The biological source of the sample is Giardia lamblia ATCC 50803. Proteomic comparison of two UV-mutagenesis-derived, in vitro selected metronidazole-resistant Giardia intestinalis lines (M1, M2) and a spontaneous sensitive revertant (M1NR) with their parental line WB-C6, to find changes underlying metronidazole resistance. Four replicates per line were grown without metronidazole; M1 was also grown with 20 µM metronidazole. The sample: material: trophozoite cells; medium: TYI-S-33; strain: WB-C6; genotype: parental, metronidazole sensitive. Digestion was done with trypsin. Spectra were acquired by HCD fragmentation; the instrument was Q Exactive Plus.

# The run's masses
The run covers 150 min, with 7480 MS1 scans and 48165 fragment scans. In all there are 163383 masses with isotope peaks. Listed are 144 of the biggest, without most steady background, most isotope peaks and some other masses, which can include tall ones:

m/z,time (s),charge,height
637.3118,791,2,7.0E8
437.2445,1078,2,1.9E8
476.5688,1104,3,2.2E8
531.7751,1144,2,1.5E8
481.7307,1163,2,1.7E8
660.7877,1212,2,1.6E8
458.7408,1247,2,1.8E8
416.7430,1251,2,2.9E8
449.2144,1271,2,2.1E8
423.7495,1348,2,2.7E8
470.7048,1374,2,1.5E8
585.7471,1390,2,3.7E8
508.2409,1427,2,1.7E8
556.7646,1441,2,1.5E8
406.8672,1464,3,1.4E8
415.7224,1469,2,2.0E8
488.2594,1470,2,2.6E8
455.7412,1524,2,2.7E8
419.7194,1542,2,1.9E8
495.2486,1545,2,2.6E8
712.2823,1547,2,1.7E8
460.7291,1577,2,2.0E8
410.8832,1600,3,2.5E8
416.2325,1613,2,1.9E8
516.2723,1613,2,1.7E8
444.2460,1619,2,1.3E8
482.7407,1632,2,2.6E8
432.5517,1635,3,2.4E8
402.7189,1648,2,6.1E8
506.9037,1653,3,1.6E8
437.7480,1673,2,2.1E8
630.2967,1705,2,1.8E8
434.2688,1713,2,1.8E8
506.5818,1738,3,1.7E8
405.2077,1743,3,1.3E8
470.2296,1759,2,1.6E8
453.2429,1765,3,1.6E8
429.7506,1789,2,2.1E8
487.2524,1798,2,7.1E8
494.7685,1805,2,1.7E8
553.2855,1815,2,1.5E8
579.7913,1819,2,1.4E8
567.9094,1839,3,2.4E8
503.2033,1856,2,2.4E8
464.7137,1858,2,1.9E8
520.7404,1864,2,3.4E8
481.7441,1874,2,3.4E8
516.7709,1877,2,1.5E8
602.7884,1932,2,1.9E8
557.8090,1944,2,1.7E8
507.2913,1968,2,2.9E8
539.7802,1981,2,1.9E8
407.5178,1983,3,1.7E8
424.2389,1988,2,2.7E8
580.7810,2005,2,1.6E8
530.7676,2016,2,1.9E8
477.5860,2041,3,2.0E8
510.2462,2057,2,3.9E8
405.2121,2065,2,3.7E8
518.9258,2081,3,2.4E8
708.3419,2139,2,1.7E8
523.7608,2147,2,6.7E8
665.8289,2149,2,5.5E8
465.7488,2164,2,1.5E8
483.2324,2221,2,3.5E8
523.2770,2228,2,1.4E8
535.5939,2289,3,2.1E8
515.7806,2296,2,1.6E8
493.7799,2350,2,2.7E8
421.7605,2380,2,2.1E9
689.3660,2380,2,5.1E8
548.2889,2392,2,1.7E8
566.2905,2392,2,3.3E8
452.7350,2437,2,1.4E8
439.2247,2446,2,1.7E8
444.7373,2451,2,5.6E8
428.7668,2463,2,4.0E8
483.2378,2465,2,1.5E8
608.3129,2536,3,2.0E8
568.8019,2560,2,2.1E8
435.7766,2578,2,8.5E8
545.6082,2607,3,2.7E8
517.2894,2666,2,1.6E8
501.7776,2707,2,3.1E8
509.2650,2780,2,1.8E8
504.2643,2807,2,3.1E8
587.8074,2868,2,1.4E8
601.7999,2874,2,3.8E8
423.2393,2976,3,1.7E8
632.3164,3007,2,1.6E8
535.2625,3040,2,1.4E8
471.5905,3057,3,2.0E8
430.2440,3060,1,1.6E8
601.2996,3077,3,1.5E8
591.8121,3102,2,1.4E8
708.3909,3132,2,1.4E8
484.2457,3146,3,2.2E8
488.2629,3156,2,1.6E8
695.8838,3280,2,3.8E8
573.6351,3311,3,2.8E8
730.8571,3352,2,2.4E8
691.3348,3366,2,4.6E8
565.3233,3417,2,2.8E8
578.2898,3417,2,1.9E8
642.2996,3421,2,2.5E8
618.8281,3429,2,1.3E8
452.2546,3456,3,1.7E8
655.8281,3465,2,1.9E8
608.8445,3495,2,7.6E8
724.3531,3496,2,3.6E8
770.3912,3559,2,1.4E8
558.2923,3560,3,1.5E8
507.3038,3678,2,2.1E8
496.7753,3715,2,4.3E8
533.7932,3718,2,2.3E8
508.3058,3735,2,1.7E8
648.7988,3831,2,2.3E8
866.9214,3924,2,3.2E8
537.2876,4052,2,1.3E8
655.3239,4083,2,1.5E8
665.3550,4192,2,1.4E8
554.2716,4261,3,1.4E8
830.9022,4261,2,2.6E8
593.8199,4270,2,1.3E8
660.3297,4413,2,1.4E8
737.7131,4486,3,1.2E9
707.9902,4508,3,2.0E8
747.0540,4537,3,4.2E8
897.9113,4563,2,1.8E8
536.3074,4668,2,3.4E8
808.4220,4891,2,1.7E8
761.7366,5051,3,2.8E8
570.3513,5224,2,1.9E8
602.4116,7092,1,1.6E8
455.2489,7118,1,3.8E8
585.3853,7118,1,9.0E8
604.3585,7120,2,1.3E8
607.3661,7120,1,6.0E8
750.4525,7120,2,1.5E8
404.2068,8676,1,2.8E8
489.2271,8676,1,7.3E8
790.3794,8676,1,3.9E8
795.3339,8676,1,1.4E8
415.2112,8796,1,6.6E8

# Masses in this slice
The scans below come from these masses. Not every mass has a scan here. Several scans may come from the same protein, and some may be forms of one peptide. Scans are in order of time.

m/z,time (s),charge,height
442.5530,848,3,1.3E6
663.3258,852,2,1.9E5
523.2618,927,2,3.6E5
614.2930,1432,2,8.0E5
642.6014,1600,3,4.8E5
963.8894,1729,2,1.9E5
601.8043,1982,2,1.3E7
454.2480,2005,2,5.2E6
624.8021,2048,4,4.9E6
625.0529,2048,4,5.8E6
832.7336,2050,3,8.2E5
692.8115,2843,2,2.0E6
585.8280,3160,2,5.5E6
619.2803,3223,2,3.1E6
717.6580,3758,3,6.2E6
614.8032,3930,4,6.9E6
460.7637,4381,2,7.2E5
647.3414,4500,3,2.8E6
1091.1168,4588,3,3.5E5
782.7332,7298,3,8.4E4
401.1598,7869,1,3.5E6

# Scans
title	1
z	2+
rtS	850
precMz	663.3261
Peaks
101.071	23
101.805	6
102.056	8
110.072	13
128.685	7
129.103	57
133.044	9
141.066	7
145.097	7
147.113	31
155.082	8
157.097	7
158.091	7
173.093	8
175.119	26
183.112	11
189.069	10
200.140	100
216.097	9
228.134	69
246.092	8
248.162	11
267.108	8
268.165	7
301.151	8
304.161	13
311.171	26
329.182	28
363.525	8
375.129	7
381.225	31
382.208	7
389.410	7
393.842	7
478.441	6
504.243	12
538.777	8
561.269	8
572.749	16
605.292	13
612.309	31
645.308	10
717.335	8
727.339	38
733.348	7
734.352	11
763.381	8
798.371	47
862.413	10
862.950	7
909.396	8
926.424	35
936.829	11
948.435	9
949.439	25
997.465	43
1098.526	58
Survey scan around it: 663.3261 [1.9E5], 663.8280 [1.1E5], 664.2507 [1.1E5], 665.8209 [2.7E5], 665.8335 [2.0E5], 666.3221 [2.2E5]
Ranked matches:
1. NLTAQADGSSPHK [99%]
Protein: Uncharacterized protein (GL50803_0029119, D3KGF8)
Annotated peaks:
147.11 y1
381.23 y3
612.31 y6
727.34 y7
798.37 y8
926.42 y9
997.47 y10
1098.53 y11
228.13 b2
329.18 b3
129.10 y1-H2O
909.40 y9-NH3
311.17 b3-H2O
382.21 b4-H2O
200.14 a2
145.10 TA-CO internal
155.08 TA-H2O internal
173.09 TA internal
301.15 TAQ internal
101.07 Q immonium
110.07 H immonium
Probable co-eluting peptide: MGGESQQTAEER (2+, m/z 661.78): y1 175.12, b2 189.07, b3 246.09, y2 304.16, y4 504.24, y5 605.29, y6 733.35, y8 948.44

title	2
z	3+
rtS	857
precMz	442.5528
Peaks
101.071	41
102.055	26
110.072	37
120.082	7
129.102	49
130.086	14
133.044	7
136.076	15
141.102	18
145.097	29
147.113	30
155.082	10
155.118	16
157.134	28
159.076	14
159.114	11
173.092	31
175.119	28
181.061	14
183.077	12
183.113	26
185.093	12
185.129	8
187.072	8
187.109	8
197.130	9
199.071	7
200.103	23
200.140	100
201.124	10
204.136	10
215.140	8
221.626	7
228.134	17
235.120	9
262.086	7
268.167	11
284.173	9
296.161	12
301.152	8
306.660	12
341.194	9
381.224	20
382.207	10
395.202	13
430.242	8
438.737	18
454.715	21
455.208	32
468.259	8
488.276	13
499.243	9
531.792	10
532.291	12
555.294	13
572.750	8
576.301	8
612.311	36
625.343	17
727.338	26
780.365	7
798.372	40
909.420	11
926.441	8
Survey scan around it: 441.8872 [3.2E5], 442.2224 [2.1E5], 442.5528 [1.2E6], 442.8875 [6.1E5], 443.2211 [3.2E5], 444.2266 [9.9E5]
The same neutral mass as scan 1, in a different charge state and at about the same time. Shared peaks include that scan's b2, y1, y3, y6, y7, y8 and y9.
Ranked matches:
1. NLTAQADGSSPHK [99%]
Protein: Uncharacterized protein (GL50803_0029119, D3KGF8)
Annotated peaks:
147.11 y1
284.17 y2
381.22 y3
468.26 y4
555.29 y5
612.31 y6
306.66 y6 2+
727.34 y7
798.37 y8
926.44 y9
499.24 y10 2+
228.13 b2
129.10 y1-H2O
130.09 y1-NH3
780.37 y8-H2O
909.42 y9-NH3
454.72 y9-H2O 2+
455.21 y9-NH3 2+
382.21 b4-H2O
200.14 a2
145.10 TA-CO internal
155.08 TA-H2O internal
159.08 AD-CO internal
173.09 TA internal
185.09 SP internal
187.07 AD internal
197.13 LT-H2O internal
200.10 AQ internal
215.14 LT internal
235.12 PH internal
301.15 TAQ internal
101.07 Q immonium
110.07 H immonium

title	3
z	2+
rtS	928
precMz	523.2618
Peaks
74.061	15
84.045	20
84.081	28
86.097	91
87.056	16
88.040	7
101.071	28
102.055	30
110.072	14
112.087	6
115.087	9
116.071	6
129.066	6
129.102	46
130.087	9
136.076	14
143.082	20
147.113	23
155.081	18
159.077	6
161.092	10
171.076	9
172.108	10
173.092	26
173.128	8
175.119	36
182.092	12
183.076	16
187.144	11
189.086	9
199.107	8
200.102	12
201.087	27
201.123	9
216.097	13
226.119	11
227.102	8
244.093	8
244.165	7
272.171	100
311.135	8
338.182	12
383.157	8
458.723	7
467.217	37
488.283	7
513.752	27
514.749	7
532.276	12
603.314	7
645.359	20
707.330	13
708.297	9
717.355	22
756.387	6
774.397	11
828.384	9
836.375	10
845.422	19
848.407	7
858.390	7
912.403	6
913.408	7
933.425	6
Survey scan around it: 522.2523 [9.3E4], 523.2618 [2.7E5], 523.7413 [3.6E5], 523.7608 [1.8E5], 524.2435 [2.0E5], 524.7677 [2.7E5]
Ranked matches:
1. EAAELEQQK [99%]
Protein: Flap endonuclease 1 (FEN1, A8B672)
Annotated peaks:
147.11 y1
532.28 y4
645.36 y5
774.40 y6
845.42 y7
201.09 b2
129.10 y1-H2O
130.09 y1-NH3
756.39 y6-H2O
183.08 b2-H2O
383.16 b4-H2O
102.06 a1
173.09 a2
514.75 prec-NH3 2+
84.05 E-H2O immonium
84.08 K-NH3 immonium
86.10 L/I immonium
101.07 Q immonium

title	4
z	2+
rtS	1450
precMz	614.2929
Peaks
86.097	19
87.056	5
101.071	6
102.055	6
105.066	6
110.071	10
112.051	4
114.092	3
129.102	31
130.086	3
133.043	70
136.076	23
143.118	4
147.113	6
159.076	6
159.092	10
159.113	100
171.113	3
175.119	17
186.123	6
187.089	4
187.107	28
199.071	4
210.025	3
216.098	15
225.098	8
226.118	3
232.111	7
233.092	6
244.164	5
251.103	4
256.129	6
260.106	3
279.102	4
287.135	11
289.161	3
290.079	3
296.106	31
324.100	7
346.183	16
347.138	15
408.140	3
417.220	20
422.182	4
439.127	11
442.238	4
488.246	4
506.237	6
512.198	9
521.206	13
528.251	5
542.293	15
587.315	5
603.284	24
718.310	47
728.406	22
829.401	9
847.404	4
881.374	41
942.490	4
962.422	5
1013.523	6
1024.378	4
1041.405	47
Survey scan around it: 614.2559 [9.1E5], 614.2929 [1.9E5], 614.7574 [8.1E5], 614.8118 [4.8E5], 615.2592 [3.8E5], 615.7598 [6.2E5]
Ranked matches: unassigned

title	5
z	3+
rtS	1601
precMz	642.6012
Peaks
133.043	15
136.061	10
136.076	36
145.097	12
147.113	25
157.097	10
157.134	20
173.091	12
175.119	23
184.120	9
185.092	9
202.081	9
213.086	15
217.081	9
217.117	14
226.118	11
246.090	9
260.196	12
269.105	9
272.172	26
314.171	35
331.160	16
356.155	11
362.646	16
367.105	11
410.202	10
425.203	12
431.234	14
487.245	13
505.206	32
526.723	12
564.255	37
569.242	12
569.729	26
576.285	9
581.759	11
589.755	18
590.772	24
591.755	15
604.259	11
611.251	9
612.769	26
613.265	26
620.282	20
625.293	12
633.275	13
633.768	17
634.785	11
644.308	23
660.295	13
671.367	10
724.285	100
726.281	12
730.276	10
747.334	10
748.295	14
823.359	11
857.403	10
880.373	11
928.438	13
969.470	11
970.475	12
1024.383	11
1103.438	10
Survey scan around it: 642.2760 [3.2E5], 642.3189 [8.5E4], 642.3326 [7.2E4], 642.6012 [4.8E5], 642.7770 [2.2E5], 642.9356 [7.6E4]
Ranked matches:
1. TASC[+57.0215]QAEPSNGVC[+57.0215]GTC[+57.0215]AR [90%]
Protein: VSP (GL50803_00137618, A0A644F4U5)
Annotated peaks:
175.12 y1
564.26 y5
724.29 y6
362.65 y6 2+
823.36 y7
880.37 y8
589.76 y11 2+
173.09 b2
748.30 b7
1103.44 b11
730.28 b7-H2O
145.10 a2
356.16 PSNG internal
133.04 C(cam) immonium

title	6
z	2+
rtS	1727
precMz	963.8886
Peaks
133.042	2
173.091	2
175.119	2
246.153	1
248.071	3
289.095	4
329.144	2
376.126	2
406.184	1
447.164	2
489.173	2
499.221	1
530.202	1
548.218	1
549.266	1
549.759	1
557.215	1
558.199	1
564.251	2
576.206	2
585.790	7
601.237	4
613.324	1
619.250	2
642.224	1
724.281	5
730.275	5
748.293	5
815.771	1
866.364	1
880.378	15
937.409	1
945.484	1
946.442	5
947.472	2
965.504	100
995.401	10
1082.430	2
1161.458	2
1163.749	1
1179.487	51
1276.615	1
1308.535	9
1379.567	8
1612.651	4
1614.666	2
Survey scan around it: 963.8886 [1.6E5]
Compared with scan 5, the neutral mass is about 0.98 Da heavier. Recurring here: scan 5's b2, b7, y1, y5, y6 and y8.
Ranked matches:
1. TASC[+57.0215]QAEPSN[+0.9840]GVC[+57.0215]GTC[+57.0215]AR [99%]
Protein: VSP (GL50803_00137618, A0A644F4U5)
Annotated peaks:
175.12 y1
246.15 y2
406.18 y3
564.25 y5
724.28 y6
880.38 y8
995.40 y9
1082.43 y10
1179.49 y11
1308.54 y12
1379.57 y13
173.09 b2
548.22 b5
619.25 b6
748.29 b7
1161.46 y11-H2O
530.20 b5-H2O
601.24 b6-H2O
730.28 b7-H2O
248.07 SC[+57.0215] internal
289.10 C[+57.0215]Q internal
329.14 QAE internal
376.13 SC[+57.0215]Q internal
447.16 ASC[+57.0215]Q internal
489.17 C[+57.0215]QAE internal
133.04 C(cam) immonium

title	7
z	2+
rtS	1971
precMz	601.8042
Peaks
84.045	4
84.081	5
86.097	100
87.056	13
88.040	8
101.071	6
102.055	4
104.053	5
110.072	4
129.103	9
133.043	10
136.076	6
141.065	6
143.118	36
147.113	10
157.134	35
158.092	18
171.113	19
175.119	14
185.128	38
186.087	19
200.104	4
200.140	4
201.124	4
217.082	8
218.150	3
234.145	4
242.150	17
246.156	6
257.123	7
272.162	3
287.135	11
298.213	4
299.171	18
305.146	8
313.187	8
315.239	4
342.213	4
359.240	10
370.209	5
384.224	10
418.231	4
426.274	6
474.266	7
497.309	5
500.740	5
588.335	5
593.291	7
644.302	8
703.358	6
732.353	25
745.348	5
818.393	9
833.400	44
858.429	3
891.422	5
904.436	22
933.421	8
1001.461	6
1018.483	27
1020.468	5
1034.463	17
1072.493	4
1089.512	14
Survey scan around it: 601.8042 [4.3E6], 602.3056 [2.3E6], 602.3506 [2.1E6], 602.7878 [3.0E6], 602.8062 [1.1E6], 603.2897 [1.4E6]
Ranked matches:
1. SSVALTPGEDAR [70%]
Protein: Trafficking protein particle complex subunit (GL50803_0095269, A8BBA5), if the peptide is right
Annotated peaks:
175.12 y1
246.16 y2
644.30 y6
745.35 y7
858.43 y8
158.09 y1-NH3
593.29 prec-NH3 2+
84.05 E-H2O immonium
86.10 L/I immonium
88.04 D immonium
102.06 E immonium
Probable co-eluting peptide: AVTDDDGAELAK (2+, m/z 602.79): y1 147.11, b2 171.11, y2 218.15, b3 272.16, y6 588.34, y7 703.36, y8 818.39, y9 933.42, y10 1034.46

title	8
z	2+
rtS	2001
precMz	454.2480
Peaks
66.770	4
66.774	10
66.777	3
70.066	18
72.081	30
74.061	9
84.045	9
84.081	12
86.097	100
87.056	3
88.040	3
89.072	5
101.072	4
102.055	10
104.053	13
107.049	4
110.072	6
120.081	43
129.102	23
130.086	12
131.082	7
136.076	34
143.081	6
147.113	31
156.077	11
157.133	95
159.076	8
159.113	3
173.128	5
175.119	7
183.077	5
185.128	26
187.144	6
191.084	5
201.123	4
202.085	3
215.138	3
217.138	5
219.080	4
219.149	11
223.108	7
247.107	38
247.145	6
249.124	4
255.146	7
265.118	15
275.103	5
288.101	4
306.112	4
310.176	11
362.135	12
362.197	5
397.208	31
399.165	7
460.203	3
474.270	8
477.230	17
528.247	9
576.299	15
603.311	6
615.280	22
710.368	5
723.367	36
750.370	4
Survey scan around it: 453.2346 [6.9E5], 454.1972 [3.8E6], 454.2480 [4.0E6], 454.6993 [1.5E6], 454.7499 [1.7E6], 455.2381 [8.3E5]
Ranked matches:
1. AIFVDNTK [99%]
Protein: Ornithine cyclodeaminase (GL50803_002452, A8BZ84)
Annotated peaks:
147.11 y1
477.23 y4
576.30 y5
723.37 y6
185.13 b2
129.10 y1-H2O
130.09 y1-NH3
460.20 y4-NH3
157.13 a2
219.15 FV-CO internal
247.15 FV internal
72.08 V immonium
74.06 T immonium
84.08 K-NH3 immonium
86.10 L/I immonium
87.06 N immonium
88.04 D immonium
120.08 F immonium

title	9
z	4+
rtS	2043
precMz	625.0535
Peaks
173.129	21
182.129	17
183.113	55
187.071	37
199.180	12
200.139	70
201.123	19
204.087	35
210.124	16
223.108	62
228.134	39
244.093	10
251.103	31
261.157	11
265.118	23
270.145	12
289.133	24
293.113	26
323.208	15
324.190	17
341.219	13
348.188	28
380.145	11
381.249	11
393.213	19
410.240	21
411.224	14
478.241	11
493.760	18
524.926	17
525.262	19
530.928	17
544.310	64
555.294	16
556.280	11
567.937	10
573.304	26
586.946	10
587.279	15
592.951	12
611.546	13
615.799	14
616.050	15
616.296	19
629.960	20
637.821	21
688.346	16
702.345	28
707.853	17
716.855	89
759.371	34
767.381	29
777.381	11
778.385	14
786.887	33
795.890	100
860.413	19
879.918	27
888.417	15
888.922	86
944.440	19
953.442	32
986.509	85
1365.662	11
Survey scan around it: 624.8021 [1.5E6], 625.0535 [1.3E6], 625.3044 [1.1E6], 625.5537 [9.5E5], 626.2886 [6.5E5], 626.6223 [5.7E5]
Ranked matches:
1. QVLSYEGEGTGTC[+57.0215]KPGC[+57.0215]KPVSGGK via the M+1 peak [99%]
Protein: VSP (GL50803_00137618, A0A644F4U5)
Annotated peaks:
261.16 y3
348.19 y4
544.31 y6
986.51 y10
493.76 y10 2+
637.82 y12 2+
688.35 y13 2+
716.86 y14 2+
478.24 y14 3+
767.38 y15 2+
795.89 y16 2+
530.93 y16 3+
860.41 y17 2+
888.92 y18 2+
592.95 y18 3+
953.44 y19 2+
228.13 b2
341.22 b3
777.38 b7
707.85 y14-H2O 2+
786.89 y16-H2O 2+
879.92 y18-H2O 2+
944.44 y19-H2O 2+
210.12 b2-H2O
323.21 b3-H2O
324.19 b3-NH3
410.24 b4-H2O
411.22 b4-NH3
573.30 b5-H2O
702.35 b6-H2O
759.37 b7-H2O
888.42 b8-H2O
200.14 a2
173.13 LS-CO internal
183.11 LS-H2O internal
187.07 EG internal
201.12 LS internal
223.11 SY-CO internal
244.09 GEG internal
251.10 SY internal
265.12 YE-CO internal
289.13 C[+57.0215]K internal
293.11 YE internal
380.15 SYE internal
778.39 b7 isotope

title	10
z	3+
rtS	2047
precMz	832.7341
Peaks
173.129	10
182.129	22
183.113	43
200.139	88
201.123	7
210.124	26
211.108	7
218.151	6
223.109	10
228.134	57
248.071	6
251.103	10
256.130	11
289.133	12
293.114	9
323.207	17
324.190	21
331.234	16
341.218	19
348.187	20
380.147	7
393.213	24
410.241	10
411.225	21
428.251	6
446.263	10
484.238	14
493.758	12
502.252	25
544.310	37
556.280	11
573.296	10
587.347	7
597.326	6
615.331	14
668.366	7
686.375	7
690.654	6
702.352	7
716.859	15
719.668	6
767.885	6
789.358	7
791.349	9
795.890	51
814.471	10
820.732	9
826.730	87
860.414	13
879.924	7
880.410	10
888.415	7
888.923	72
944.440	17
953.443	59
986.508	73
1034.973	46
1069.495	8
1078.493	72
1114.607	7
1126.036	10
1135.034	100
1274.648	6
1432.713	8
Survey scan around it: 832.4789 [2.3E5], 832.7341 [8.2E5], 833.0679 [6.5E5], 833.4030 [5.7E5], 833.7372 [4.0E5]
Ranked matches:
1. QVLSYEGEGTGTC[+57.0215]KPGC[+57.0215]KPVSGGK [99%]
Protein: VSP (GL50803_00137618, A0A644F4U5)
Annotated peaks:
348.19 y4
544.31 y6
986.51 y10
493.76 y10 2+
1114.61 y11
1274.65 y12
1432.71 y14
716.86 y14 2+
795.89 y16 2+
860.41 y17 2+
888.92 y18 2+
953.44 y19 2+
1034.97 y20 2+
1078.49 y21 2+
1135.03 y22 2+
228.13 b2
341.22 b3
428.25 b4
879.92 y18-H2O 2+
880.41 y18-NH3 2+
944.44 y19-H2O 2+
1069.50 y21-H2O 2+
1126.04 y22-H2O 2+
210.12 b2-H2O
211.11 b2-NH3
323.21 b3-H2O
324.19 b3-NH3
410.24 b4-H2O
411.23 b4-NH3
702.35 b6-H2O
888.42 b8-H2O
200.14 a2
826.73 prec-H2O 3+
173.13 LS-CO internal
183.11 LS-H2O internal
201.12 LS internal
223.11 SY-CO internal
251.10 SY internal
289.13 C[+57.0215]K internal
293.11 YE internal
380.15 SYE internal

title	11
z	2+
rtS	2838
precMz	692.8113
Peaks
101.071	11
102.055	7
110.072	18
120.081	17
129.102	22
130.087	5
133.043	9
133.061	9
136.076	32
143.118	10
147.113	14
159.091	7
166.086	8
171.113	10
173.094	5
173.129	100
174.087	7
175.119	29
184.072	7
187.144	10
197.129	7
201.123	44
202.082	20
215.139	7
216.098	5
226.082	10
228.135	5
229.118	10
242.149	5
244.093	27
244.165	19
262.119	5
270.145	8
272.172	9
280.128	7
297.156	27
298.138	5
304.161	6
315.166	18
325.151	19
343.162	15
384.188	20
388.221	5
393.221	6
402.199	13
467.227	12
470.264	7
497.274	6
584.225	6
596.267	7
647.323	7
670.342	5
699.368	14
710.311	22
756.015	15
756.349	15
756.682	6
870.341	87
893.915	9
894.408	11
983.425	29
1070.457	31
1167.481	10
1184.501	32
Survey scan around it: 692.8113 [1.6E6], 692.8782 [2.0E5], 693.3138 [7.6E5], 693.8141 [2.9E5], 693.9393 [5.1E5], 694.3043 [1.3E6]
Ranked matches:
1. SLNSIC[+57.0215]NEYER [99%]
Protein: Uncharacterized protein (GL50803_0087926, A8B2T4)
Annotated peaks:
175.12 y1
304.16 y2
467.23 y3
596.27 y4
710.31 y5
870.34 y6
983.43 y7
1070.46 y8
1184.50 y9
201.12 b2
315.17 b3
402.20 b4
1167.48 y9-NH3
297.16 b3-H2O
298.14 b3-NH3
384.19 b4-H2O
497.27 b5-H2O
173.13 a2
174.09 NS-CO internal
184.07 NS-H2O internal
202.08 NS internal
216.10 NE-CO internal
226.08 NE-H2O internal
228.14 LN internal
244.09 NE internal
102.06 E immonium
133.04 C(cam) immonium
136.08 Y immonium

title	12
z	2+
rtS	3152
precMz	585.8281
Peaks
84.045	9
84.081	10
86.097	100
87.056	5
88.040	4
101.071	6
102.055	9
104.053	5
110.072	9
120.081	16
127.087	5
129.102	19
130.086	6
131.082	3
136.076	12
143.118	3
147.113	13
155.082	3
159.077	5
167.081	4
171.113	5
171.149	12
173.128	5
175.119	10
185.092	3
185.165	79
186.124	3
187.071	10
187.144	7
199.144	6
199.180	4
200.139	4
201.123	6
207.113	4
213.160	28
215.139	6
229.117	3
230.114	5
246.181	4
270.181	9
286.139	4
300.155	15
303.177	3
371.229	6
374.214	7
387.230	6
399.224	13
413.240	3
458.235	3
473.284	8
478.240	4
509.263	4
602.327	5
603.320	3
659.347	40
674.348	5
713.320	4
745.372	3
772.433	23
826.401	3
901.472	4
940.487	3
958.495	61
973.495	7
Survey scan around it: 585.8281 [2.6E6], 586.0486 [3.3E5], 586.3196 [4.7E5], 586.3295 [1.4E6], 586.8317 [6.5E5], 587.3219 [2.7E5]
Ranked matches:
1. VIGEIGEVAAGR [99%]
Protein: Ornithine cyclodeaminase (GL50803_002452, A8BZ84)
Annotated peaks:
175.12 y1
303.18 y3
374.21 y4
473.28 y5
602.33 y6
659.35 y7
772.43 y8
901.47 y9
958.50 y10
213.16 b2
270.18 b3
399.22 b4
940.49 y10-H2O
185.17 a2
371.23 a4
143.12 IG-CO internal
159.08 GE-CO internal
171.11 IG internal
187.07 GE internal
201.12 EV-CO internal
229.12 EV internal
286.14 GEV internal
300.16 IGE internal
413.24 IGEI internal
84.05 E-H2O immonium
86.10 L/I immonium
102.06 E immonium

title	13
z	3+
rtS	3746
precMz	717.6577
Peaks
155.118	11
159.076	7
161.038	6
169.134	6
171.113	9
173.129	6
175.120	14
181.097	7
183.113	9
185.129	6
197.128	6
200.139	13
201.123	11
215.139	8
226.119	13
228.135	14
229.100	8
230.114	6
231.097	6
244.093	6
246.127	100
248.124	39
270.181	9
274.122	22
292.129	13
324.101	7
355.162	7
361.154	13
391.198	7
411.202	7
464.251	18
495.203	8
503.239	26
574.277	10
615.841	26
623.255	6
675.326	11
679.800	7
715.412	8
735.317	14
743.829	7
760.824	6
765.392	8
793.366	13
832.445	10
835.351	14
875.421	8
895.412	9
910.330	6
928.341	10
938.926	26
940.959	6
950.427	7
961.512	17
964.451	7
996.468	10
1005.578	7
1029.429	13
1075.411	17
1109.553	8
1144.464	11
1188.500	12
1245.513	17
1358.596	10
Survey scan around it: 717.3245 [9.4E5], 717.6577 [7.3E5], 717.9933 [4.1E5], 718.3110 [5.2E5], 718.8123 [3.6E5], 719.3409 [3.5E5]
Ranked matches: unidentified

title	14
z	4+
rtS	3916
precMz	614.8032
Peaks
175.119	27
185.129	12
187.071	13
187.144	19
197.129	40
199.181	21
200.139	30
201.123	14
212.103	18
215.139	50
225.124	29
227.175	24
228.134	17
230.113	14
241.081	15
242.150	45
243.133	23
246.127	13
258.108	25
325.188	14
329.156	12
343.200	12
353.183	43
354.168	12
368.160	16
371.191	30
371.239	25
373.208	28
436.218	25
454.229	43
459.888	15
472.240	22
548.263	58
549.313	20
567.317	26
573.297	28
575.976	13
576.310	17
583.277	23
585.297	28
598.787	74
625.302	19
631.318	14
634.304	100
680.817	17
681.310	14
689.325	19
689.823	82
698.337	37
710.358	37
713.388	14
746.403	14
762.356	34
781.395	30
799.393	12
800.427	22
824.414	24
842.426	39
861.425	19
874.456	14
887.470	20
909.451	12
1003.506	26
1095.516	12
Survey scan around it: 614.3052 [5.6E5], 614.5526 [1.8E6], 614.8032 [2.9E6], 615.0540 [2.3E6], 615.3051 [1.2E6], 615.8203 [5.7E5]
Ranked matches: unidentified

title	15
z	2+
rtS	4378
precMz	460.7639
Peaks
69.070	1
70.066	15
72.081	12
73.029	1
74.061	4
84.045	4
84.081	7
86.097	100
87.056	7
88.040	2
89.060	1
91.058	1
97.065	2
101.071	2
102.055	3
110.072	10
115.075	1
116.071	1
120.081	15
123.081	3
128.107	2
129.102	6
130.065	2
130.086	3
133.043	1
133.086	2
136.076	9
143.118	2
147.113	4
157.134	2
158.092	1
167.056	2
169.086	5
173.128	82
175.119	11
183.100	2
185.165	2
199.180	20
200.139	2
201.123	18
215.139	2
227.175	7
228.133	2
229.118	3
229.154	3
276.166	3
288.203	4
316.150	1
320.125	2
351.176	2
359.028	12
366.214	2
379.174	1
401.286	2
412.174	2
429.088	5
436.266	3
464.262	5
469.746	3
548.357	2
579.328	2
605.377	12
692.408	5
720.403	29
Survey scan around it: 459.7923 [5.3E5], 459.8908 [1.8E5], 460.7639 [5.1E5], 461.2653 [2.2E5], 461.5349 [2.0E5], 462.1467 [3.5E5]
Ranked matches:
1. SIDGFLLR [99%]
Protein: Uncharacterized protein (GL50803_0017336, A0A644EYU0)
Annotated peaks:
175.12 y1
288.20 y2
401.29 y3
548.36 y4
605.38 y5
720.40 y6
201.12 b2
316.15 b3
158.09 y1-NH3
173.13 a2
199.18 LL-CO internal
227.18 LL internal
229.12 ID internal
320.13 DGF internal
86.10 L/I immonium
88.04 D immonium
120.08 F immonium

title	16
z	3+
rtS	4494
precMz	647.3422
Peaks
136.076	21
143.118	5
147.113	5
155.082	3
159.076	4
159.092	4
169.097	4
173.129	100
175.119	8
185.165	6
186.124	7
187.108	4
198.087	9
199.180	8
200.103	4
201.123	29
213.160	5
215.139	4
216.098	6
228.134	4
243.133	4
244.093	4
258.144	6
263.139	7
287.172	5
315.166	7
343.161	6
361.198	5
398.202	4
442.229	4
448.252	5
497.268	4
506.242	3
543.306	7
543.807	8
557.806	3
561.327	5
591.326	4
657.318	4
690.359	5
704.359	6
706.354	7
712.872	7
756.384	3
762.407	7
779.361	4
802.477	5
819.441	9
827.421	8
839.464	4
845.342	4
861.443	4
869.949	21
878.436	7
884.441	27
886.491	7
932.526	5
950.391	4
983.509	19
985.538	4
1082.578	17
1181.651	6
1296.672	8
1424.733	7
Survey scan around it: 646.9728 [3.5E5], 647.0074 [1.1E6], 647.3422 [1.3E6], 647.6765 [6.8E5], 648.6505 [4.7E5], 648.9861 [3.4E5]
Ranked matches:
1. TVGSAVQDVVVGHEIC[+57.0215]LR via the M+1 peak [99%]
Protein: Ornithine cyclodeaminase (GL50803_002452, A8BZ84)
Annotated peaks:
175.12 y1
690.36 y5
827.42 y6
884.44 y7
983.51 y8
1082.58 y9
1181.65 y10
591.33 y10 2+
1296.67 y11
1424.73 y12
712.87 y12 2+
762.41 y13 2+
869.95 y16 2+
201.12 b2
258.14 b3
543.31 y4-H2O
704.36 y12-NH3 2+
861.44 y16-NH3 2+
398.20 b5-H2O
497.27 b6-H2O
173.13 a2
159.08 SA internal
198.09 GSA-H2O internal
215.14 EI-CO internal
216.10 GSA internal
228.13 VQ internal
243.13 EI internal
244.09 QD internal
315.17 VGSA internal
343.16 VQD internal
442.23 VQDV internal

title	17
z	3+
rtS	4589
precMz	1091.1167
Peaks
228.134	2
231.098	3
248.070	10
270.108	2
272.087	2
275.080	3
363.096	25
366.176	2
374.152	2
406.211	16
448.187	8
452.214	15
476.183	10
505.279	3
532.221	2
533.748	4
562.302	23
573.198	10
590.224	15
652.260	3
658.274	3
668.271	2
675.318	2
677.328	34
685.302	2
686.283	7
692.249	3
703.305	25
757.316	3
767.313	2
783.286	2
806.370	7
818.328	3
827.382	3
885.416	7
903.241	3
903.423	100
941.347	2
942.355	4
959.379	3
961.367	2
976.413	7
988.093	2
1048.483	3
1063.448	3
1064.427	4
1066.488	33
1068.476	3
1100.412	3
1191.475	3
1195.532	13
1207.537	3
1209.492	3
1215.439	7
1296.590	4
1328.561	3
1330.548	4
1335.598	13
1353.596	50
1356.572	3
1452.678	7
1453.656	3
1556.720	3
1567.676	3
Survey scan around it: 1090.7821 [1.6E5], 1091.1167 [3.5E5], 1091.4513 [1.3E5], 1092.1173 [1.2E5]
Ranked matches:
1. SC[+57.0215]DLNIDGTSYC[+57.0215]SAC[+57.0215]NVGTEYPEN[+0.9840]GVC[+57.0215]VK via the M+1 peak [90%]
Protein: VSP (GL50803_00137618, A0A644F4U5)
Annotated peaks:
406.21 y3
505.28 y4
562.30 y5
677.33 y6
806.37 y7
903.42 y8
452.21 y8 2+
1066.49 y9
533.75 y9 2+
1195.53 y10
1296.59 y11
1353.60 y12
1452.68 y13
248.07 b2
363.10 b3
476.18 b4
590.22 b5
703.31 b6
818.33 b7
976.41 b9
1063.45 b10
885.42 y8-H2O
1048.48 y9-H2O
1335.60 y12-H2O
573.20 b5-NH3
685.30 b6-H2O
686.28 b6-NH3
959.38 b9-NH3
448.19 a4
675.32 a6
228.13 LN internal
231.10 TE internal
275.08 C[+57.0215]N internal
374.15 C[+57.0215]NV internal

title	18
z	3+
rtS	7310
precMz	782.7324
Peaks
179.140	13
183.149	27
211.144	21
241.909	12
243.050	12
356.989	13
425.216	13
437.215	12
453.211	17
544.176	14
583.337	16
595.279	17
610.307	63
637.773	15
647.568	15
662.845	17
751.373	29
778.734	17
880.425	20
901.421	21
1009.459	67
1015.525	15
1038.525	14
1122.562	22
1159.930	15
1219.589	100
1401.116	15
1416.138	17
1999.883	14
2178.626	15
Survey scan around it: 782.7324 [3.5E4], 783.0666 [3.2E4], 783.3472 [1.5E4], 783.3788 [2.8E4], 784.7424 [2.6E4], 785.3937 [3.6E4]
Ranked matches:
1. SGALSEAGDLLIPIEEGVFSADR [90%]
Protein: Ornithine cyclodeaminase (GL50803_002452, A8BZ84)
Annotated peaks:
595.28 y5
751.37 y7
880.43 y8
1009.46 y9
1122.56 y10
1219.59 y11
610.31 y11 2+
901.42 b10
183.15 IP-CO internal
211.14 IP internal

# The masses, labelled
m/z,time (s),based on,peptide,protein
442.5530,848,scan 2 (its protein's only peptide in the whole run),NLTAQADGSSPHK,Uncharacterized protein (D3KGF8) (rests on one peptide)
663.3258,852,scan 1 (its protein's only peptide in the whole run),NLTAQADGSSPHK,Uncharacterized protein (D3KGF8) (rests on one peptide)
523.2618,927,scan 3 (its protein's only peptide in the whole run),EAAELEQQK,FEN1 (rests on one peptide)
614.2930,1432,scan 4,unknown,-
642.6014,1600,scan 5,TASC[+57.0215]QAEPSNGVC[+57.0215]GTC[+57.0215]AR,VSP (A0A644F4U5)
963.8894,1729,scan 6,TASC[+57.0215]QAEPSN[+0.9840]GVC[+57.0215]GTC[+57.0215]AR,VSP (A0A644F4U5)
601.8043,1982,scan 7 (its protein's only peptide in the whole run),SSVALTPGEDAR (uncertain),"Trafficking protein particle complex subunit (A8BBA5), if the peptide is right (rests on one peptide)"
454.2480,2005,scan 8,AIFVDNTK,Ornithine cyclodeaminase (A8BZ84)
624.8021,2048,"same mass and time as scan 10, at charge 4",QVLSYEGEGTGTC[+57.0215]KPGC[+57.0215]KPVSGGK,VSP (A0A644F4U5)
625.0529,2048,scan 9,QVLSYEGEGTGTC[+57.0215]KPGC[+57.0215]KPVSGGK via the M+1 peak,VSP (A0A644F4U5)
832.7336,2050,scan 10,QVLSYEGEGTGTC[+57.0215]KPGC[+57.0215]KPVSGGK,VSP (A0A644F4U5)
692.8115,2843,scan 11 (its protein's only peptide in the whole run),SLNSIC[+57.0215]NEYER,Uncharacterized protein (A8B2T4) (rests on one peptide)
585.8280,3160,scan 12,VIGEIGEVAAGR,Ornithine cyclodeaminase (A8BZ84)
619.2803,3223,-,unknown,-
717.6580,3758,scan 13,unknown,-
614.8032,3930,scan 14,unknown,-
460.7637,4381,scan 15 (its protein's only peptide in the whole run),SIDGFLLR,Uncharacterized protein (A0A644EYU0) (rests on one peptide)
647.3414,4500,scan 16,TVGSAVQDVVVGHEIC[+57.0215]LR via the M+1 peak,Ornithine cyclodeaminase (A8BZ84)
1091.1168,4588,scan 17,SC[+57.0215]DLNIDGTSYC[+57.0215]SAC[+57.0215]NVGTEYPEN[+0.9840]GVC[+57.0215]VK via the M+1 peak,VSP (A0A644F4U5)
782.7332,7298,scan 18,SGALSEAGDLLIPIEEGVFSADR,Ornithine cyclodeaminase (A8BZ84)
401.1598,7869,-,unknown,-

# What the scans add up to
- Scans 5, 6, 9, 10 and 17: 3 peptides of VSP (GL50803_00137618, A0A644F4U5). These scans cover residues 472-495, 501-529 and 534-551 of its 737 residues.
- Scans 8, 12, 16 and 18: 4 peptides of Ornithine cyclodeaminase (GL50803_002452, A8BZ84). These scans cover residues 157-164, 253-287 and 302-319 of its 331 residues.